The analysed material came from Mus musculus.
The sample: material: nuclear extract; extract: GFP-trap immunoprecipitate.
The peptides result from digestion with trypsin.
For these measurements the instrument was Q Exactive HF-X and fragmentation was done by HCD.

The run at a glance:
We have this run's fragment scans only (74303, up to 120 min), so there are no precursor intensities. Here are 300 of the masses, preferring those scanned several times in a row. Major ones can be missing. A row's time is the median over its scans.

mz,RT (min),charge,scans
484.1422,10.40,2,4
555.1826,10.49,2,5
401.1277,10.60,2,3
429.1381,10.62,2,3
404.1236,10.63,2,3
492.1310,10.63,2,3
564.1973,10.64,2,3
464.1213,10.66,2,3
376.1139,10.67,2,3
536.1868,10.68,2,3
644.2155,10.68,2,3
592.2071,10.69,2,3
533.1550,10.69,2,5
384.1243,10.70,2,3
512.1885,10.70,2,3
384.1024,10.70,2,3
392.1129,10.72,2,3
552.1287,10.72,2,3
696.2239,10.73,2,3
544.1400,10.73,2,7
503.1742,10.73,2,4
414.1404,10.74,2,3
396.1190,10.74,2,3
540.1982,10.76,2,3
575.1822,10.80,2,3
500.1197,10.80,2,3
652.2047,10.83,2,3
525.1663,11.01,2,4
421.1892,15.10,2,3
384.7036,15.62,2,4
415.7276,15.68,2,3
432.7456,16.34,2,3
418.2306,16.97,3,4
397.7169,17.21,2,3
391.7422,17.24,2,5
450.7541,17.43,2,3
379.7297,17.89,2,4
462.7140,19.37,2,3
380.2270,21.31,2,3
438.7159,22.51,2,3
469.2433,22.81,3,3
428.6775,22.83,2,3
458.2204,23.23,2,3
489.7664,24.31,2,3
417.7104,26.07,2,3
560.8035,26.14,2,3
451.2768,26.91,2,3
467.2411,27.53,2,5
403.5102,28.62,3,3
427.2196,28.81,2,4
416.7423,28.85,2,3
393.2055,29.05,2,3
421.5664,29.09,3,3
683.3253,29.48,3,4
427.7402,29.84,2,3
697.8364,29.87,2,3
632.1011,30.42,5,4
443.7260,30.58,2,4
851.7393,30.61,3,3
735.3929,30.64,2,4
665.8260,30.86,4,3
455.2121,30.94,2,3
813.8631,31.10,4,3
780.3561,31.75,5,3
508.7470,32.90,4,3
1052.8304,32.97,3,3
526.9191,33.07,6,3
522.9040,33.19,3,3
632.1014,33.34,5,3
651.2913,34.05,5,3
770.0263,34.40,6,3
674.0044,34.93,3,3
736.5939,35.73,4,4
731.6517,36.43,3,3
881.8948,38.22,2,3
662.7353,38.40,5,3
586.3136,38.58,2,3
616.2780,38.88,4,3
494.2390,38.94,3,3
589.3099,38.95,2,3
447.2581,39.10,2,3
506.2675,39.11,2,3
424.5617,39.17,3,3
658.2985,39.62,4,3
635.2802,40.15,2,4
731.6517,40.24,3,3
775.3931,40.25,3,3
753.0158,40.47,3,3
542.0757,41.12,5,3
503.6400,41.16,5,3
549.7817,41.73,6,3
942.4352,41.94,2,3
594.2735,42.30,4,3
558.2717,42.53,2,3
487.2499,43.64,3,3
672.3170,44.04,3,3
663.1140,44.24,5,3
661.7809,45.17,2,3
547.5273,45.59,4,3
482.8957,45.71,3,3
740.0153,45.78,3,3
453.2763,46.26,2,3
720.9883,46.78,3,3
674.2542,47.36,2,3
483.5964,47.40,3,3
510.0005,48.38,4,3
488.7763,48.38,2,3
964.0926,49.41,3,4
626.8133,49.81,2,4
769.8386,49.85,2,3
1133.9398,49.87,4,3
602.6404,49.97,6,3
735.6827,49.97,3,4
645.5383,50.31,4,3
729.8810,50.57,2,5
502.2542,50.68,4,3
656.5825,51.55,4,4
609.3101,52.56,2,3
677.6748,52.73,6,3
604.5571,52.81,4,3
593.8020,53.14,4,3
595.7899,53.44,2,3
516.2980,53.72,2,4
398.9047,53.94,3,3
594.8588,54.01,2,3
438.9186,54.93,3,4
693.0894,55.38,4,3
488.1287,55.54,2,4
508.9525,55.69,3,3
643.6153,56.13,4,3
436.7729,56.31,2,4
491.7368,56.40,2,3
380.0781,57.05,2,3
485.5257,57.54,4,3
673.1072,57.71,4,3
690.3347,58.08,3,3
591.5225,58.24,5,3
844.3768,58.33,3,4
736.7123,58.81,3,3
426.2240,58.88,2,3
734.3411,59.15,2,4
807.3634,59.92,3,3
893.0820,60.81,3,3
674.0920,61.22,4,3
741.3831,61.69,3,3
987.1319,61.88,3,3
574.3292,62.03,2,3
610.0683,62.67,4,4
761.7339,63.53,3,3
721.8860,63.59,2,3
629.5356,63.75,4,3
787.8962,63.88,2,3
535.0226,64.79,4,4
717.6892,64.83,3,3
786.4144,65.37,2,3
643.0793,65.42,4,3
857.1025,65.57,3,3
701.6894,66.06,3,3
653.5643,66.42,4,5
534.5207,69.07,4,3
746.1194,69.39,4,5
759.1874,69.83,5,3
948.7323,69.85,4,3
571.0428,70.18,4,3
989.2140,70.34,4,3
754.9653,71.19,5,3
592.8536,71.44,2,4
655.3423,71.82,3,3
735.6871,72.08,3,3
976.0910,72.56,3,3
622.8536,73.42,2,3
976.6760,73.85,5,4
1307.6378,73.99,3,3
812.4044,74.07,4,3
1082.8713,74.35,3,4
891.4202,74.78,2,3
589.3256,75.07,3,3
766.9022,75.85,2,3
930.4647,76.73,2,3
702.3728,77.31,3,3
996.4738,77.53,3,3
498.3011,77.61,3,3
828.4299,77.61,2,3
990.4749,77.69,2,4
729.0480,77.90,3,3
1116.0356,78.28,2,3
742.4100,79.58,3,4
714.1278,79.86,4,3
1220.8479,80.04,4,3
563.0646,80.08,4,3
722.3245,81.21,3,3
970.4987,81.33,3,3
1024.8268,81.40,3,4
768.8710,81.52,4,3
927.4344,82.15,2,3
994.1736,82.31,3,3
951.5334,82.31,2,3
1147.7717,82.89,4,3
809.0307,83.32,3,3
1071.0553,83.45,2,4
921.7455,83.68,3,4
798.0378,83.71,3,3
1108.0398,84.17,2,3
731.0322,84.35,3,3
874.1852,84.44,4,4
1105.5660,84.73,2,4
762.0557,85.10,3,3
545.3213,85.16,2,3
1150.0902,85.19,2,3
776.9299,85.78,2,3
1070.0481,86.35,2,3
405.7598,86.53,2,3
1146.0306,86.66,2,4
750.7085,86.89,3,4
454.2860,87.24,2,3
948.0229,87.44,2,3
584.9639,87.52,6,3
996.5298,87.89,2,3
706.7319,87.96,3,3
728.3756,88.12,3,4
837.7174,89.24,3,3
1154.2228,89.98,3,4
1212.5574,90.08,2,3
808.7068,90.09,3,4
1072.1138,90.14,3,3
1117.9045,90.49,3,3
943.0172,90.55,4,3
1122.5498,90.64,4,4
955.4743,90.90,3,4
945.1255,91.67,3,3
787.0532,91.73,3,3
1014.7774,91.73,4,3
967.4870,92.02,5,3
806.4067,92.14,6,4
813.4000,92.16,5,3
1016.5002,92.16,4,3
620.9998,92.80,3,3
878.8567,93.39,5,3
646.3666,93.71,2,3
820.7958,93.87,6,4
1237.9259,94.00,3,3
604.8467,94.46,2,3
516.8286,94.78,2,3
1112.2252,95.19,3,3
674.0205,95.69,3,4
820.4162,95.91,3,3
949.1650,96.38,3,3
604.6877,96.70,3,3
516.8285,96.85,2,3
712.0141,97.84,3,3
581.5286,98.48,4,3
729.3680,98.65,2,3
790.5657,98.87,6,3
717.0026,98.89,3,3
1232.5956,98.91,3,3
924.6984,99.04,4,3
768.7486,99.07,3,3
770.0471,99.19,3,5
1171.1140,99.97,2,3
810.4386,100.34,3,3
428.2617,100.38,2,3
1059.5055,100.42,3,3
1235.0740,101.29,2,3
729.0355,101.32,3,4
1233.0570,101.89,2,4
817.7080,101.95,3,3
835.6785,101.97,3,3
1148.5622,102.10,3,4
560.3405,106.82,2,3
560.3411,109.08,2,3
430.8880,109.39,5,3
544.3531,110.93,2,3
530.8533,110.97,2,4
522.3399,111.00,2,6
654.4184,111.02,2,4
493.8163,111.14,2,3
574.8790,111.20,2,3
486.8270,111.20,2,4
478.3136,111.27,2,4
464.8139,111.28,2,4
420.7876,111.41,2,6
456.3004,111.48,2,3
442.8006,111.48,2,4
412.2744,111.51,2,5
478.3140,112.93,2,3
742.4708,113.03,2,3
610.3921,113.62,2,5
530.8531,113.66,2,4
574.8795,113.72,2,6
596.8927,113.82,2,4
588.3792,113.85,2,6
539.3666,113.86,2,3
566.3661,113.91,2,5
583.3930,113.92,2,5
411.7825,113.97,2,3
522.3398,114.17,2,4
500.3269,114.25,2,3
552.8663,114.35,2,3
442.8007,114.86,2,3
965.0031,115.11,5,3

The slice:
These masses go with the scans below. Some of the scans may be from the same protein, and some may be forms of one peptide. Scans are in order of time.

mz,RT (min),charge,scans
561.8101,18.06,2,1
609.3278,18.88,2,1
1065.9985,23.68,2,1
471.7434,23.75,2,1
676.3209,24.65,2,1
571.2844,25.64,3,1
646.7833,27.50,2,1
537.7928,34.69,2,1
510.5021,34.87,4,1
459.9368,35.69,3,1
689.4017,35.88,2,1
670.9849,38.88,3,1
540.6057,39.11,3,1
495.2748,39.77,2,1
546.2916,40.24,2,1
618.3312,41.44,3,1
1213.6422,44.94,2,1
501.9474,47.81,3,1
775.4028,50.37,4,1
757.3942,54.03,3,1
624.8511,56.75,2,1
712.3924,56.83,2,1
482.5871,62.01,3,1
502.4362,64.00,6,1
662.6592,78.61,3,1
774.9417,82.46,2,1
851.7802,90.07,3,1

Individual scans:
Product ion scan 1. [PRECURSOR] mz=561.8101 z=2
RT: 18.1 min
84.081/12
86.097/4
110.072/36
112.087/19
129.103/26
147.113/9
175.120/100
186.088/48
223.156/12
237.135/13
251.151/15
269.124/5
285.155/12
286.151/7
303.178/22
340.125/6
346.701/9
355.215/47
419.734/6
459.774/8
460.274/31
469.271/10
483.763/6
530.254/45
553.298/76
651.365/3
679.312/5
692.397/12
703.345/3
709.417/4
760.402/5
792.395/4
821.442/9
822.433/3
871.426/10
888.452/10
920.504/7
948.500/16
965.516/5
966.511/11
Putative peptide: ANVEHQLRR, 99%
Protein: Aurora kinase A (Aurka, P97477)
Ion assignments: 86.097 (immonium L/I), 110.072 (immonium H), 112.087 (immonium R-NH3), 175.120 (y1+), 186.088 (b2+), 285.155 (b3+), 346.701 (y5-NH3++), 355.215 (y5++), 419.734 (y6++), 469.271 (y7++), 553.298 (prec-NH3++), 679.312 (b6+), 692.397 (y5-NH3+), 709.417 (y5+), 792.395 (b7+), 821.442 (y6-NH3+), 920.504 (y7-NH3+), 948.500 (b8+)

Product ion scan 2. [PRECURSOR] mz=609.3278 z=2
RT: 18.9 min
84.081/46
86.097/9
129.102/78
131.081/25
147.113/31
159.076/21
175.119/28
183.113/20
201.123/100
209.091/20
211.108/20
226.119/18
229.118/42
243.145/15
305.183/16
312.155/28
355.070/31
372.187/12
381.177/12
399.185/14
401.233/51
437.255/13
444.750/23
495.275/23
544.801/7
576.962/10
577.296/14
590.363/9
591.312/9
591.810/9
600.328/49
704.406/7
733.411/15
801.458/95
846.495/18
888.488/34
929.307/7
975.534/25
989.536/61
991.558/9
Putative peptide: EVTSPNSTVRK, 99%
Protein: Transformation/transcription domain-associated protein (Trrap, A0A1D5RLL4)
Ion assignments: 84.081 (immonium K-NH3), 129.102 (y1-H2O+), 147.113 (y1+), 201.123 (a2+), 211.108 (b2-H2O+), 229.118 (b2+), 312.155 (b3-H2O+), 399.185 (b4-H2O+), 401.233 (y7++), 444.750 (y8++), 495.275 (y9++), 590.363 (y5+), 600.328 (prec-H2O++), 704.406 (y6+), 801.458 (y7+), 888.488 (y8+), 989.536 (y9+)

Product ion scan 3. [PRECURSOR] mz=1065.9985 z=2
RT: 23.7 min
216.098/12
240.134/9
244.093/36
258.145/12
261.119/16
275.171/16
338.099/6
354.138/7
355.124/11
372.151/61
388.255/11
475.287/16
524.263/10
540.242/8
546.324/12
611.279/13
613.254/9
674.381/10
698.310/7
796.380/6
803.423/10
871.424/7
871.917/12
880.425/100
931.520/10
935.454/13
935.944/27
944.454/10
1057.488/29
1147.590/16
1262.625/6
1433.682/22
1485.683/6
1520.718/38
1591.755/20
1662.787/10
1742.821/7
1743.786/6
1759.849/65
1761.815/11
Putative peptide: NEQPAASGNDSEKEQASLQK, 99%
Protein: Aurora kinase A (Aurka, P97477)
Ion assignments: 216.098 (a2+), 240.134 (internal PAA), 244.093 (b2+), 258.145 (y2-NH3+), 275.171 (y2+), 354.138 (b3-H2O+), 355.124 (b3-NH3+), 372.151 (b3+), 388.255 (y3+), 475.287 (y4+), 540.242 (b5+), 546.324 (y5+), 611.279 (b6+), 674.381 (y6+), 698.310 (b7+), 796.380 (y15++), 803.423 (y7+), 871.424 (y17-H2O++), 871.917 (y17-NH3++), 880.425 (y17++), 931.520 (y8+), 935.454 (y18-H2O++), 935.944 (y18-NH3++), 944.454 (y18++), 1057.488 (prec-NH3++), 1147.590 (y10+), 1262.625 (y11+), 1433.682 (y13+), 1520.718 (y14+), 1591.755 (y15+), 1662.787 (y16+), 1742.821 (y17-NH3+), 1759.849 (y17+)

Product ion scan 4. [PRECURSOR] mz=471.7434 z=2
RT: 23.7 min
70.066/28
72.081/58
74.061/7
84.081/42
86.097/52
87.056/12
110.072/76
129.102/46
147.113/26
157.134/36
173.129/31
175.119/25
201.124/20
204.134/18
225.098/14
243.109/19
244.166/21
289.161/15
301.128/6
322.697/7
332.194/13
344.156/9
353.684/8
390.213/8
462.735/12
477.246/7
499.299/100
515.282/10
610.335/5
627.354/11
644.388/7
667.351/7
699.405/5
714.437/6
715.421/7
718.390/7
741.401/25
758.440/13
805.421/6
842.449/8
Putative peptide: HSAAVSWGK, 99%
Protein: Retroelement silencing factor 1 (Resf1, Q5DTW7)
Ion assignments: 72.081 (immonium V), 84.081 (immonium K-NH3), 110.072 (immonium H), 129.102 (y1-H2O+), 147.113 (y1+), 204.134 (y2+), 225.098 (b2+), 390.213 (y3+), 462.735 (prec-H2O++), 477.246 (y4+), 718.390 (y7+), 805.421 (y8+)
Further peaks fit a co-eluting peptide: VTNQPLGGR, charge 2, m/z 471.26; its peaks: 175.119 (y1+), 201.124 (b2+), 289.161 (y3+), 499.299 (y5+), 627.354 (y6+), 741.401 (y7+), 842.449 (y8+)

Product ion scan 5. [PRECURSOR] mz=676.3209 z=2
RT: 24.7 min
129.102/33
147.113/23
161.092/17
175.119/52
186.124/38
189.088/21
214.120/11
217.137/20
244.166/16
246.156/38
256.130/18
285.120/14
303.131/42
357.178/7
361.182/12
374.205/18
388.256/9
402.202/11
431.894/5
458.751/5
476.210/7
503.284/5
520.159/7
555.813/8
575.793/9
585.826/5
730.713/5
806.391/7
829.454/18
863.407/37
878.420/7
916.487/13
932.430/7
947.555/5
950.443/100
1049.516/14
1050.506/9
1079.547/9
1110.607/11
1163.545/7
Putative peptide: TSNVSGDSTDQIK, 99%
Protein: Retroelement silencing factor 1 (Resf1, Q5DTW7)
Ion assignments: 129.102 (y1-H2O+), 147.113 (y1+), 161.092 (a2+), 186.124 (internal NV-CO), 189.088 (b2+), 214.120 (internal NV), 285.120 (b3-H2O+), 303.131 (b3+), 357.178 (internal DQI), 374.205 (a4+), 388.256 (y3+), 402.202 (b4+), 503.284 (y4+), 806.391 (y7+), 863.407 (y8+), 932.430 (y9-H2O+), 950.443 (y9+), 1049.516 (y10+), 1163.545 (y11+)

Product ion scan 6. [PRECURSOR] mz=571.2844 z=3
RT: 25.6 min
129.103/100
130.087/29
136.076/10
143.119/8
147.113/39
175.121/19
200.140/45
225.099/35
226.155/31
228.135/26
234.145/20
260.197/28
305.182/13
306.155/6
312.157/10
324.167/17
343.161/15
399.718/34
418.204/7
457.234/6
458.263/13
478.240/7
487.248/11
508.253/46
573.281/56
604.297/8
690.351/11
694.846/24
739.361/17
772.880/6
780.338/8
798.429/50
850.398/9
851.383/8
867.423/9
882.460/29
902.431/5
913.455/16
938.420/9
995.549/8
Putative peptide: HSVPLSSHQYAAEASK, 99%
Protein: Retroelement silencing factor 1 (Resf1, Q5DTW7)
Ion assignments: 129.103 (y1-H2O+), 130.087 (y1-NH3+), 136.076 (immonium Y), 147.113 (y1+), 225.099 (b2+), 234.145 (y2+), 305.182 (y3+), 306.155 (b3-H2O+), 324.167 (b3+), 343.161 (internal AAEA), 478.240 (b9-H2O++), 487.248 (b9++), 604.297 (b11++), 694.846 (y13++), 739.361 (y7+), 850.398 (y8-NH3+), 867.423 (y8+)

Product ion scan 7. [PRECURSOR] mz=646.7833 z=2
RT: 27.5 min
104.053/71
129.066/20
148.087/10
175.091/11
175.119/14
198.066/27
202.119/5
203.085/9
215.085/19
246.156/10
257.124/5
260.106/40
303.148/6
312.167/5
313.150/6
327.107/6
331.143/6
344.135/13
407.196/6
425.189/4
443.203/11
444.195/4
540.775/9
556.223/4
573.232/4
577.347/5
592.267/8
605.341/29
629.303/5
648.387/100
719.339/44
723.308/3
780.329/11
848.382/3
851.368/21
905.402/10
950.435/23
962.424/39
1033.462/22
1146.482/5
Putative peptide: GAMAGGEPSQMEK, 99%
Protein: MAP7 domain-containing protein 2 (Map7d2, A2AG50)
Ion assignments: 104.053 (immonium M), 129.066 (b2+), 175.091 (internal AM-CO), 203.085 (internal AM), 260.106 (b3+), 303.148 (a4+), 313.150 (internal PSQ), 331.143 (b4+), 407.196 (y3+), 444.195 (y8-H2O++), 556.223 (b7-H2O+), 573.232 (internal PSQME), 719.339 (y6+), 848.382 (y7+), 905.402 (y8+), 962.424 (y9+), 1033.462 (y10+), 1146.482 (y11-H2O+)

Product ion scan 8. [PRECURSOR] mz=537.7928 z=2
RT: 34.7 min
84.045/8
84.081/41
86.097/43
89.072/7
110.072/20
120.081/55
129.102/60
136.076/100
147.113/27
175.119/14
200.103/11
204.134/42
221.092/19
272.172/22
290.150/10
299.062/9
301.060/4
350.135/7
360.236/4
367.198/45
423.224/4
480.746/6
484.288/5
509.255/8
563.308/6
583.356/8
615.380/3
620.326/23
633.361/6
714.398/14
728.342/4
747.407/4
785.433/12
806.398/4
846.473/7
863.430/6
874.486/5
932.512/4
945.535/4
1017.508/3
Putative peptide: AAFAMVTHVK, 99%
Protein: Transformation/transcription domain-associated protein (Trrap, A0A1D5RLL4)
Ion assignments: 84.081 (immonium K-NH3), 110.072 (immonium H), 120.081 (immonium F), 129.102 (y1-H2O+), 147.113 (y1+), 290.150 (b3+), 484.288 (y4+), 583.356 (y5+), 714.398 (y6+), 785.433 (y7+)
Further peaks fit a co-eluting peptide: KVVNPLFEK, charge 2, m/z 537.32; its peaks: 423.224 (y3+), 633.361 (y5+), 747.407 (y6+), 846.473 (y7+), 945.535 (y8+)

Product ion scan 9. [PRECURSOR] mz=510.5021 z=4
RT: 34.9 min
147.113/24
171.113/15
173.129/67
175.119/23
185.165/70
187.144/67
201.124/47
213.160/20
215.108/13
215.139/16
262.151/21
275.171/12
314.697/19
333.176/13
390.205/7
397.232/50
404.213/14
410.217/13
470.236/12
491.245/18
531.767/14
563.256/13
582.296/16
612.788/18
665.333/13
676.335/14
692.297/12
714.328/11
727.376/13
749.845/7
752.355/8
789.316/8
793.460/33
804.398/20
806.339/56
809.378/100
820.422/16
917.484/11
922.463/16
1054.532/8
Putative peptide: TPLTQATEEGHFSAVHGEK, 90%
Protein: Retroelement silencing factor 1 (Resf1, Q5DTW7)
Ion assignments: 147.113 (y1+), 171.113 (a2+), 333.176 (y3+), 470.236 (y4+), 714.328 (y13++), 727.376 (y7+), 749.845 (y14++)
Further peaks fit a co-eluting peptide: SIFQHIQSAQSQR, charge 3, m/z 510.60; its peaks: 175.119 (y1+), 201.124 (b2+), 676.335 (y6+), 804.398 (y7+), 917.484 (y8+), 1054.532 (y9+)

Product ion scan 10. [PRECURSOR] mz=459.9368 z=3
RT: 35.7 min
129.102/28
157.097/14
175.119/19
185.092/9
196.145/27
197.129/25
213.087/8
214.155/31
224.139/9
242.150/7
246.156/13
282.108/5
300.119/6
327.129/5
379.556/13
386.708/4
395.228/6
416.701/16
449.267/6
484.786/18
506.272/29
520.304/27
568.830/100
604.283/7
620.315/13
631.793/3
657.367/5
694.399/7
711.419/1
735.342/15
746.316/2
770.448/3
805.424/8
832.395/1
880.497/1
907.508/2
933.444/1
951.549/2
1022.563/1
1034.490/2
Putative peptide: QLPAASVPRPVSR, 99%
Protein: Aurora kinase A (Aurka, P97477)
Ion assignments: 175.119 (y1+), 197.129 (internal VP), 214.155 (a2+), 224.139 (b2-H2O+), 242.150 (b2+), 379.556 (y11+++), 449.267 (y8++), 484.786 (y9++), 520.304 (y10++), 568.830 (y11++), 694.399 (y6-NH3+), 880.497 (y8-NH3+)
Further peaks fit a co-eluting peptide: SPDNPFSR, charge 2, m/z 460.22; its peaks: 185.092 (b2+), 300.119 (b3+), 506.272 (y4+), 620.315 (y5+), 735.342 (y6+), 832.395 (y7+)

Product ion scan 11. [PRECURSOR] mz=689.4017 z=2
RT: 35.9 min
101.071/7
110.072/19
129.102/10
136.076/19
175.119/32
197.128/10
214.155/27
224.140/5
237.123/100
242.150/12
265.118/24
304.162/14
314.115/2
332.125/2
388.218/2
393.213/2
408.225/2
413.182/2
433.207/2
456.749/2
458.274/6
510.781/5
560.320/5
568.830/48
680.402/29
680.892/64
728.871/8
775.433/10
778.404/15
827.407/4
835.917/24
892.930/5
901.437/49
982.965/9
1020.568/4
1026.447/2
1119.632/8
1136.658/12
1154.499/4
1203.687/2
The same neutral mass as scan 10, at another charge and at about the same time. Recurring here: that scan's b2+, y1+ and y11++.
Putative peptide: QLPAASVPRPVSR, 90%
Protein: Aurora kinase A (Aurka, P97477)
Ion assignments: 101.071 (a1+), 175.119 (y1+), 197.128 (internal VP), 214.155 (a2+), 224.140 (b2-H2O+), 242.150 (b2+), 393.213 (b4-NH3+), 458.274 (y4+), 560.320 (y11-NH3++), 568.830 (y11++), 680.402 (prec-H2O++), 680.892 (prec-NH3++), 1119.632 (y11-NH3+), 1136.658 (y11+), 1203.687 (b12+)

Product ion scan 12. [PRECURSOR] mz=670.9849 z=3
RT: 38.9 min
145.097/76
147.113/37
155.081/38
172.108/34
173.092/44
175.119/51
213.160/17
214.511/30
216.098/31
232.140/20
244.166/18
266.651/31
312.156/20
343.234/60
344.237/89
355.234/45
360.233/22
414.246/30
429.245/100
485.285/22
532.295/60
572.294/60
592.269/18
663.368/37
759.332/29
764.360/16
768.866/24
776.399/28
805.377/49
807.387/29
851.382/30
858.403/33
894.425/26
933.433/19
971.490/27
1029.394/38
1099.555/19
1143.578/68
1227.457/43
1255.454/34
Putative peptide: TANTSYTEPIQHSEFSAK, 90%
Protein: Retroelement silencing factor 1 (Resf1, Q5DTW7)
Ion assignments: 145.097 (a2+), 147.113 (y1+), 155.081 (b2-H2O+), 173.092 (b2+), 572.294 (y10++), 768.866 (y13++), 805.377 (y7+), 933.433 (y8+), 1143.578 (y10+)

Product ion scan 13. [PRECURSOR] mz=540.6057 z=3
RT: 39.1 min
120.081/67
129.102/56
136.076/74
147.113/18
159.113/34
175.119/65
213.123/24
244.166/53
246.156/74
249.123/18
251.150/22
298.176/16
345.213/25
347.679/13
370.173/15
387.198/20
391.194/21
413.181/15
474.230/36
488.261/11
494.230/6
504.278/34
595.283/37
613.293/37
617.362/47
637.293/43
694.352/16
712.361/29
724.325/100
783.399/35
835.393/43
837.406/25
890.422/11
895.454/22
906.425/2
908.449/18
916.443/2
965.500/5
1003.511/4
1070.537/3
Putative peptide: HLSSSTVAISYSPDR, 99%
Protein: MAP7 domain-containing protein 2 (Map7d2, A2AG50)
Ion assignments: 136.076 (immonium Y), 175.119 (y1+), 251.150 (b2+), 347.679 (b7-H2O++), 370.173 (y3-NH3+), 387.198 (y3+), 474.230 (y4+), 494.230 (b5-H2O+), 595.283 (b6-H2O+), 613.293 (b6+), 637.293 (y5+), 694.352 (b7-H2O+), 712.361 (b7+), 724.325 (y6+), 783.399 (b8+), 837.406 (y7+), 908.449 (y8+), 965.500 (b10-H2O+)

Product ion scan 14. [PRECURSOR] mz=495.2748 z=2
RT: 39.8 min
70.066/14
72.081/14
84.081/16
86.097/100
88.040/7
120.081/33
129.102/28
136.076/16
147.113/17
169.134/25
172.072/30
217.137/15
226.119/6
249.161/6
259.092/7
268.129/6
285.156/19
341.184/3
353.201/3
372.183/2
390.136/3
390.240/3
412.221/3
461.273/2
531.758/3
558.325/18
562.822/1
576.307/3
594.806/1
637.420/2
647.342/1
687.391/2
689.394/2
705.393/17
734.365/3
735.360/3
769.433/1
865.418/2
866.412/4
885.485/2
Putative peptide: NGIFPATAAK, 99%
Protein: ADP-ribosylation factor-like protein 6-interacting protein 6 (Arl6ip6, Q8BH07)
Ion assignments: 70.066 (immonium P), 84.081 (immonium K-NH3), 86.097 (immonium L/I), 120.081 (immonium F), 129.102 (y1-H2O+), 147.113 (y1+), 172.072 (b2+), 268.129 (b3-NH3+), 285.156 (b3+), 341.184 (internal PATA), 353.201 (y7++), 412.221 (internal PATAA), 461.273 (y5+), 558.325 (y6+), 705.393 (y7+)

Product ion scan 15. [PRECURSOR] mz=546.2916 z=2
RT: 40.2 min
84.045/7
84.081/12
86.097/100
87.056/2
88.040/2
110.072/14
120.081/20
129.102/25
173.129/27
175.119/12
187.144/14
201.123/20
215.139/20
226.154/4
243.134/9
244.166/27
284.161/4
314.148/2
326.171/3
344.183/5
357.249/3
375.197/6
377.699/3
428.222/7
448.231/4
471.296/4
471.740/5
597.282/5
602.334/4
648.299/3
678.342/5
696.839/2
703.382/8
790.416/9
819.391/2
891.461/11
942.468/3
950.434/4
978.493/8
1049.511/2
Putative peptide: LSTSTMNLPK, 99%
Protein: MAP7 domain-containing protein 2 (Map7d2, A2AG50)
Ion assignments: 84.081 (immonium K-NH3), 86.097 (immonium L/I), 87.056 (immonium N), 129.102 (y1-H2O+), 173.129 (a2+), 201.123 (b2+), 226.154 (y2-H2O+), 244.166 (y2+), 284.161 (b3-H2O+), 357.249 (y3+), 471.296 (y4+), 602.334 (y5+), 703.382 (y6+), 790.416 (y7+), 891.461 (y8+), 978.493 (y9+)

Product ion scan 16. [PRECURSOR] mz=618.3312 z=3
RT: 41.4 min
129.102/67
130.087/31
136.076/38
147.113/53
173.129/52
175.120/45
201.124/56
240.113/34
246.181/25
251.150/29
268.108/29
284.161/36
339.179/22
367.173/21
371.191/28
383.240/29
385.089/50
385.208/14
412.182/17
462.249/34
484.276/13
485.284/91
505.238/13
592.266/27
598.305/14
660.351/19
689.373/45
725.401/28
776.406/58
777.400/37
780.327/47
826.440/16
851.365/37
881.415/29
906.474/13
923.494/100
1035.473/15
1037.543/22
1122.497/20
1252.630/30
Putative peptide: ISTTVVGSANPTNEVHVK, 99%
Protein: Retroelement silencing factor 1 (Resf1, Q5DTW7)
Ion assignments: 129.102 (y1-H2O+), 130.087 (y1-NH3+), 147.113 (y1+), 173.129 (a2+), 201.124 (b2+), 246.181 (y2+), 284.161 (b3-H2O+), 383.240 (y3+), 385.208 (b4-H2O+), 462.249 (y8++), 484.276 (b5-H2O+), 598.305 (y11++), 725.401 (y6+), 776.406 (y15++), 826.440 (y7+), 906.474 (y8-NH3+), 923.494 (y8+), 1037.543 (y9+), 1252.630 (y12+)

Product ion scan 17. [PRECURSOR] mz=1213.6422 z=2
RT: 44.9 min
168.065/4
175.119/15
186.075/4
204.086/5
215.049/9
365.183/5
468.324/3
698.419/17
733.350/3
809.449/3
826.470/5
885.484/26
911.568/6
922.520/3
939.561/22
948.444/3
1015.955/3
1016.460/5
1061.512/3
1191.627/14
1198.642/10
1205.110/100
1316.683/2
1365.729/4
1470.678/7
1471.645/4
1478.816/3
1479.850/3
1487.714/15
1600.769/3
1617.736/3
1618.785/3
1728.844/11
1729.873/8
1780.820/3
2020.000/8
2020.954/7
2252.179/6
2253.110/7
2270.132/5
Putative peptide: RVLVTEQIPSQNLGSASSGQAQR, 90%
Protein: Aurora kinase A (Aurka, P97477)
Ion assignments: 175.119 (y1+), 468.324 (b4+), 698.419 (b6+), 733.350 (y7+), 809.449 (b7-NH3+), 826.470 (b7+), 922.520 (b8-NH3+), 939.561 (b8+), 948.444 (y10+), 1061.512 (y11+), 1205.110 (prec-NH3++), 1365.729 (b12+), 1470.678 (y15-NH3+), 1478.816 (b13+), 1487.714 (y15+), 1600.769 (y16+), 1728.844 (y17+), 2252.179 (b22+), 2253.110 (y22-NH3+), 2270.132 (y22+)

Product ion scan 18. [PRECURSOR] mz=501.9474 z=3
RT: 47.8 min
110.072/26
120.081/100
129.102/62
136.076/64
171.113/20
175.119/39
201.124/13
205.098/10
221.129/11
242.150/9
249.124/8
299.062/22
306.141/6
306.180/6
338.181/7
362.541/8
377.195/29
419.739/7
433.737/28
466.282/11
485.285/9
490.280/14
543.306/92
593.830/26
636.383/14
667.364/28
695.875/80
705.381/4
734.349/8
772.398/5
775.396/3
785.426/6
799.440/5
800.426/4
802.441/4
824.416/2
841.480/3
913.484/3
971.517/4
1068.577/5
Putative peptide: LGFTPSVTIEQRR, 99%
Protein: Transformation/transcription domain-associated protein (Trrap, A0A1D5RLL4)
Ion assignments: 120.081 (immonium F), 171.113 (b2+), 175.119 (y1+), 201.124 (internal VT), 205.098 (internal GF), 221.129 (internal FT-CO), 249.124 (internal FT), 543.306 (y9++), 593.830 (y10++), 667.364 (y11++), 695.875 (y12++), 785.426 (b8-H2O+), 971.517 (y8-NH3+), 1068.577 (y9-NH3+)

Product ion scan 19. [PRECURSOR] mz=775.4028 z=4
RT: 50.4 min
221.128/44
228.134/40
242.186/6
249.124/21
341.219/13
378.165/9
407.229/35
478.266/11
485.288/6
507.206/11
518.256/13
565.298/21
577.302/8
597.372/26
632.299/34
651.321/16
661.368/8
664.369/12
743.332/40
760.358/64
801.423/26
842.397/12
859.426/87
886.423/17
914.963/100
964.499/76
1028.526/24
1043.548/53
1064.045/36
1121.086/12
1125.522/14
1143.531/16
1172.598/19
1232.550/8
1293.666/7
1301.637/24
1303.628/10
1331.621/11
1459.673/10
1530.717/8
Putative peptide: INIKQPYSESVRPSGDGVQALVQNNQEK, 90%
Protein: Retroelement silencing factor 1 (Resf1, Q5DTW7)
Ion assignments: 228.134 (b2+), 242.186 (internal IK), 341.219 (b3+), 518.256 (y4+), 577.302 (y10-H2O++), 597.372 (b5+), 632.299 (y5+), 743.332 (y6-NH3+), 760.358 (y6+), 842.397 (y7-NH3+), 859.426 (y7+), 914.963 (b17++), 964.499 (b18++), 1028.526 (b19++), 1043.548 (y9+), 1064.045 (b20++)
Further peaks fit a co-eluting peptide: TFEELEHVSAPYK, charge 2, m/z 775.38; its peaks: 249.124 (b2+), 378.165 (b3+), 407.229 (y3+), 478.266 (y4+), 507.206 (b4+), 565.298 (y5+), 664.369 (y6+), 801.423 (y7+), 1143.531 (b10+), 1172.598 (y10+), 1301.637 (y11+)

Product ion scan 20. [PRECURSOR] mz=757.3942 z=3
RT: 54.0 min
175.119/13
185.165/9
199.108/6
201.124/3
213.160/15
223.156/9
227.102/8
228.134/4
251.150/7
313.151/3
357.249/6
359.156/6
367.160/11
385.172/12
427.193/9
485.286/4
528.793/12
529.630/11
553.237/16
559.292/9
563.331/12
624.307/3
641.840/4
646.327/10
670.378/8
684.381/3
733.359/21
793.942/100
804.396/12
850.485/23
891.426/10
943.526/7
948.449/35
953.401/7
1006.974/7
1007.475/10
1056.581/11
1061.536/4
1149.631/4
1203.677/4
Against scan 17, the neutral mass is about 156.11 Da lighter. Shared peaks include scan 17's y1+, y7+, y10+ and y11+.
Putative peptide: VLVTEQIPSQNLGSASSGQAQR, 90%
Protein: Aurora kinase A (Aurka, P97477)
Ion assignments: 175.119 (y1+), 185.165 (a2+), 213.160 (b2+), 313.151 (internal PSQ), 359.156 (internal TEQ), 427.193 (internal PSQN), 559.292 (y5+), 646.327 (y6+), 670.378 (b6+), 733.359 (y7+), 804.396 (y8+), 891.426 (y9+), 948.449 (y10+), 1061.536 (y11+)

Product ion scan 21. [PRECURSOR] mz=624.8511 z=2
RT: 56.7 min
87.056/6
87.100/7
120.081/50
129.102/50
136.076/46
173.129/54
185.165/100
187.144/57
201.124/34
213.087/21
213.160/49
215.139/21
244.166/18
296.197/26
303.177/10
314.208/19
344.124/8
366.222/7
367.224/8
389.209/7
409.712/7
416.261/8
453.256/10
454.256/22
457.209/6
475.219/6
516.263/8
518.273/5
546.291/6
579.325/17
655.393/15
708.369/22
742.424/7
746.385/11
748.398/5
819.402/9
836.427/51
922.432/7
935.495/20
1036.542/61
Putative peptide: VITVQEYLQR, 99%
Protein: Retroelement silencing factor 1 (Resf1, Q5DTW7)
Ion assignments: 136.076 (immonium Y), 173.129 (internal TV-CO), 185.165 (a2+), 187.144 (internal IT-CO), 201.124 (internal TV), 213.160 (b2+), 215.139 (internal IT), 296.197 (b3-H2O+), 303.177 (y2+), 314.208 (b3+), 409.712 (y6-H2O++), 416.261 (y3+), 579.325 (y4+), 708.369 (y5+), 819.402 (y6-NH3+), 836.427 (y6+), 935.495 (y7+), 1036.542 (y8+)

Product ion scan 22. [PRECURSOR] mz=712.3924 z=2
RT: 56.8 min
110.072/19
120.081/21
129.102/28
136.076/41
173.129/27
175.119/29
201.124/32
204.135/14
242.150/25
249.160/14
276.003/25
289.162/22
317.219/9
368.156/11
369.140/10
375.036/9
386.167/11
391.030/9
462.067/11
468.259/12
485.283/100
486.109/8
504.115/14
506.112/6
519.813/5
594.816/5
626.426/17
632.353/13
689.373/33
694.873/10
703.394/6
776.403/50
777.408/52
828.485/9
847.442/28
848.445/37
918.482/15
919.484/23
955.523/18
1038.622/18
Putative peptide: QEQPISDPVLLGK, 90%
Protein: Zinc finger and SCAN domain containing protein 4C (Zscan4c, Q80VJ6)
Ion assignments: 129.102 (y1-H2O+), 204.135 (y2+), 317.219 (y3+), 368.156 (b3-H2O+), 369.140 (b3-NH3+), 386.167 (b3+), 519.813 (y10++), 626.426 (y6+), 703.394 (prec-H2O++), 828.485 (y8+), 1038.622 (y10+)

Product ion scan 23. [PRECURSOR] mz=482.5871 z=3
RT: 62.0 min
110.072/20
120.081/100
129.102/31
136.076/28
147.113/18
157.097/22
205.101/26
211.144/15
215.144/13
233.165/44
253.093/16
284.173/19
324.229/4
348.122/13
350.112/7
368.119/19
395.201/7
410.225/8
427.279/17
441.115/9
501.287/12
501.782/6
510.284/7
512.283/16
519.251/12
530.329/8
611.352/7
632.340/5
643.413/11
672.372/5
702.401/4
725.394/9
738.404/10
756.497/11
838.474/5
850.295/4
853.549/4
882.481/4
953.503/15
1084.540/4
Putative peptide: LFTMDLNVVEHK, 99%
Protein: Transformation/transcription domain-associated protein (Trrap, A0A1D5RLL4)
Ion assignments: 110.072 (immonium H), 120.081 (immonium F), 129.102 (y1-H2O+), 147.113 (y1+), 233.165 (a2+), 284.173 (y2+), 348.122 (internal TMD), 395.201 (y3-H2O+), 512.283 (y4+), 611.352 (y5+), 725.394 (y6+), 838.474 (y7+), 953.503 (y8+), 1084.540 (y9+)

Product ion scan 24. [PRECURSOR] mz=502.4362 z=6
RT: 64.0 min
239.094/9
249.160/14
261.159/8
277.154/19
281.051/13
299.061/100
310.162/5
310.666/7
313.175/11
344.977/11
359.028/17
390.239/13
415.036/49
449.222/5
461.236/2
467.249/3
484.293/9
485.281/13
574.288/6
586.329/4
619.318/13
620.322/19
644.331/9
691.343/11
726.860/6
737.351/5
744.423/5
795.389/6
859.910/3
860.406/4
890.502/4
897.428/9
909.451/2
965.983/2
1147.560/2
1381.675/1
Putative peptide: IYLLQYATLLVEHAPHHIHDNNKNR, 90%
Protein: Transformation/transcription domain-associated protein (Trrap, A0A1D5RLL4)
Ion assignments: 249.160 (a2+), 277.154 (b2+), 390.239 (b3+), 449.222 (y7++), 461.236 (y11+++), 574.288 (y9++), 644.331 (y16+++), 691.343 (y11++), 726.860 (y12++), 737.351 (internal PHHIHD), 795.389 (y13++), 859.910 (y14++), 860.406 (y14++ 13C), 897.428 (y7+), 909.451 (y15++), 965.983 (y16++), 1147.560 (y9+), 1381.675 (y11+)

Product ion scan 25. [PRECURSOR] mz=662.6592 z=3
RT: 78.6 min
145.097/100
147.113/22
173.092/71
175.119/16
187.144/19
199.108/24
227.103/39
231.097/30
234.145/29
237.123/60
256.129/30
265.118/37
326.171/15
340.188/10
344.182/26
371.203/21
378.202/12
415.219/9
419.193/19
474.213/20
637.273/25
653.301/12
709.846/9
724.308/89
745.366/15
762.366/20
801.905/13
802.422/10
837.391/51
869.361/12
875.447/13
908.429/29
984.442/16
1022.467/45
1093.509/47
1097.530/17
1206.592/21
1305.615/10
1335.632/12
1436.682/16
Putative peptide: TATYITELANALSYCHSK, 99%
Protein: Aurora kinase A (Aurka, P97477)
Ion assignments: 145.097 (a2+), 147.113 (y1+), 173.092 (b2+), 231.097 (internal TE), 234.145 (y2+), 237.123 (internal TY-CO), 256.129 (b3-H2O+), 265.118 (internal TY), 326.171 (internal ITE-H2O), 344.182 (internal ITE), 371.203 (y3+), 378.202 (internal TYI), 415.219 (internal TELA), 474.213 (y4+), 637.273 (y5+), 709.846 (y13-H2O++), 724.308 (y6+), 762.366 (b7-H2O+), 837.391 (y7+), 875.447 (b8-H2O+), 908.429 (y8+), 1022.467 (y9+), 1093.509 (y10+), 1206.592 (y11+), 1335.632 (y12+), 1436.682 (y13+)

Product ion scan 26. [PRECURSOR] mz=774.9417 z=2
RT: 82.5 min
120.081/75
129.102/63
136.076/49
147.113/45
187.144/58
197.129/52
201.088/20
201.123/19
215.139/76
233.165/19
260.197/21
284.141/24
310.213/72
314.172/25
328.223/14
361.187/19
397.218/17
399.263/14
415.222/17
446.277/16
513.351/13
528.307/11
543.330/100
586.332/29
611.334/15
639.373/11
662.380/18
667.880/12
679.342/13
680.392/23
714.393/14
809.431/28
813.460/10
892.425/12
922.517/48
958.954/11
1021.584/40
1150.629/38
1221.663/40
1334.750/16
Putative peptide: LTLAEVLEHPWIK, 99%
Protein: Aurora kinase A (Aurka, P97477)
Ion assignments: 129.102 (y1-H2O+), 147.113 (y1+), 187.144 (a2+), 197.129 (b2-H2O+), 201.088 (internal AE), 215.139 (b2+), 260.197 (y2+), 284.141 (internal PW), 310.213 (b3-H2O+), 314.172 (internal LAE), 328.223 (b3+), 399.263 (b4+), 415.222 (internal TLAE), 446.277 (y3+), 528.307 (b5+), 543.330 (y4+), 611.334 (y10++), 667.880 (y11++), 680.392 (y5+), 809.431 (y6+), 922.517 (y7+), 1021.584 (y8+), 1150.629 (y9+), 1221.663 (y10+), 1334.750 (y11+)

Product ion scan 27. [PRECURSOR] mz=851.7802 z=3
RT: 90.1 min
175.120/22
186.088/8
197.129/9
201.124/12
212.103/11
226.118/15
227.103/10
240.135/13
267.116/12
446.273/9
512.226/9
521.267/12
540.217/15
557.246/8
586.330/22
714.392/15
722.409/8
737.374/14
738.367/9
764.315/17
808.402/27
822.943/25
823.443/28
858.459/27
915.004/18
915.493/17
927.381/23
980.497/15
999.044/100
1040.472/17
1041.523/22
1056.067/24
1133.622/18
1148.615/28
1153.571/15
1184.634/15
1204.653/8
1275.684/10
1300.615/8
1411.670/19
Putative peptide: WAGGANPALAPVLQDFEATIAERR, 90%
Protein: Serine/threonine-protein kinase SMG1 (Smg1, Q8BKX6)
Ion assignments: 175.120 (y1+), 186.088 (internal AGG), 540.217 (b6-NH3+), 557.246 (b6+), 822.943 (y14++), 823.443 (y14++ 13C), 858.459 (y15++), 915.004 (y16++), 999.044 (y18++), 1056.067 (y19++), 1148.615 (y22++)

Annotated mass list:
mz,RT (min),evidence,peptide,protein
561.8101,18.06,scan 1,ANVEHQLRR,Aurka
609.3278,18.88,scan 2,EVTSPNSTVRK,Trrap
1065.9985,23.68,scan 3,NEQPAASGNDSEKEQASLQK,Aurka
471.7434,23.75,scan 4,HSAAVSWGK,Resf1
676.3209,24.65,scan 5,TSNVSGDSTDQIK,Resf1
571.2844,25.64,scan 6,HSVPLSSHQYAAEASK,Resf1
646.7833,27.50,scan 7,GAMAGGEPSQMEK,Map7d2
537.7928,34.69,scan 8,AAFAMVTHVK,Trrap
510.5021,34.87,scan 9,TPLTQATEEGHFSAVHGEK,Resf1
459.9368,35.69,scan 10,QLPAASVPRPVSR,Aurka
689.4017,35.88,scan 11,QLPAASVPRPVSR,Aurka
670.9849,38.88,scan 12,TANTSYTEPIQHSEFSAK,Resf1
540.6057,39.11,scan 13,HLSSSTVAISYSPDR,Map7d2
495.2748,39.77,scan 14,NGIFPATAAK,Arl6ip6
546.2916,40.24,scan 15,LSTSTMNLPK,Map7d2
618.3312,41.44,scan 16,ISTTVVGSANPTNEVHVK,Resf1
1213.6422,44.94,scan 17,RVLVTEQIPSQNLGSASSGQAQR,Aurka
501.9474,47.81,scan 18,LGFTPSVTIEQRR,Trrap
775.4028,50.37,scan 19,INIKQPYSESVRPSGDGVQALVQNNQEK,Resf1
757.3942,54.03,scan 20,VLVTEQIPSQNLGSASSGQAQR,Aurka
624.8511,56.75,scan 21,VITVQEYLQR,Resf1
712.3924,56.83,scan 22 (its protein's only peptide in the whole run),QEQPISDPVLLGK,Zscan4c (rests on one peptide)
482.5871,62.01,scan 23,LFTMDLNVVEHK,Trrap
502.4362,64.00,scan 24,IYLLQYATLLVEHAPHHIHDNNKNR,Trrap
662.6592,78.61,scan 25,TATYITELANALSYCHSK,Aurka
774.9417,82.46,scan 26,LTLAEVLEHPWIK,Aurka
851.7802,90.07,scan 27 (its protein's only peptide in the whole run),WAGGANPALAPVLQDFEATIAERR,Smg1 (rests on one peptide)

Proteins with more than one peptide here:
- Scans 1, 3, 10, 11, 17, 20, 25 and 26: 7 peptides of Aurora kinase A (Aurka, P97477). These scans cover residues 23-45, 72-84, 91-110, 163-171, 224-241 and 363-375 of its 395 residues.
- Scans 2, 8, 18, 23 and 24: 5 peptides of Transformation/transcription domain-associated protein (Trrap, A0A1D5RLL4). These scans cover residues 1249-1259, 1323-1334, 1831-1855, 1993-2005 and 2534-2543 of its 3859 residues.
- Scans 4, 5, 6, 9, 12, 16, 19 and 21: 8 peptides of Retroelement silencing factor 1 (Resf1, Q5DTW7). These scans cover residues 253-268, 338-365, 423-440, 488-505, 861-873, 996-1014, 1231-1240 and 1272-1280 of its 1521 residues.
- Scans 7, 13 and 15: 3 peptides of MAP7 domain-containing protein 2 (Map7d2, A2AG50). These scans cover residues 219-228, 237-251 and 286-298 of its 781 residues.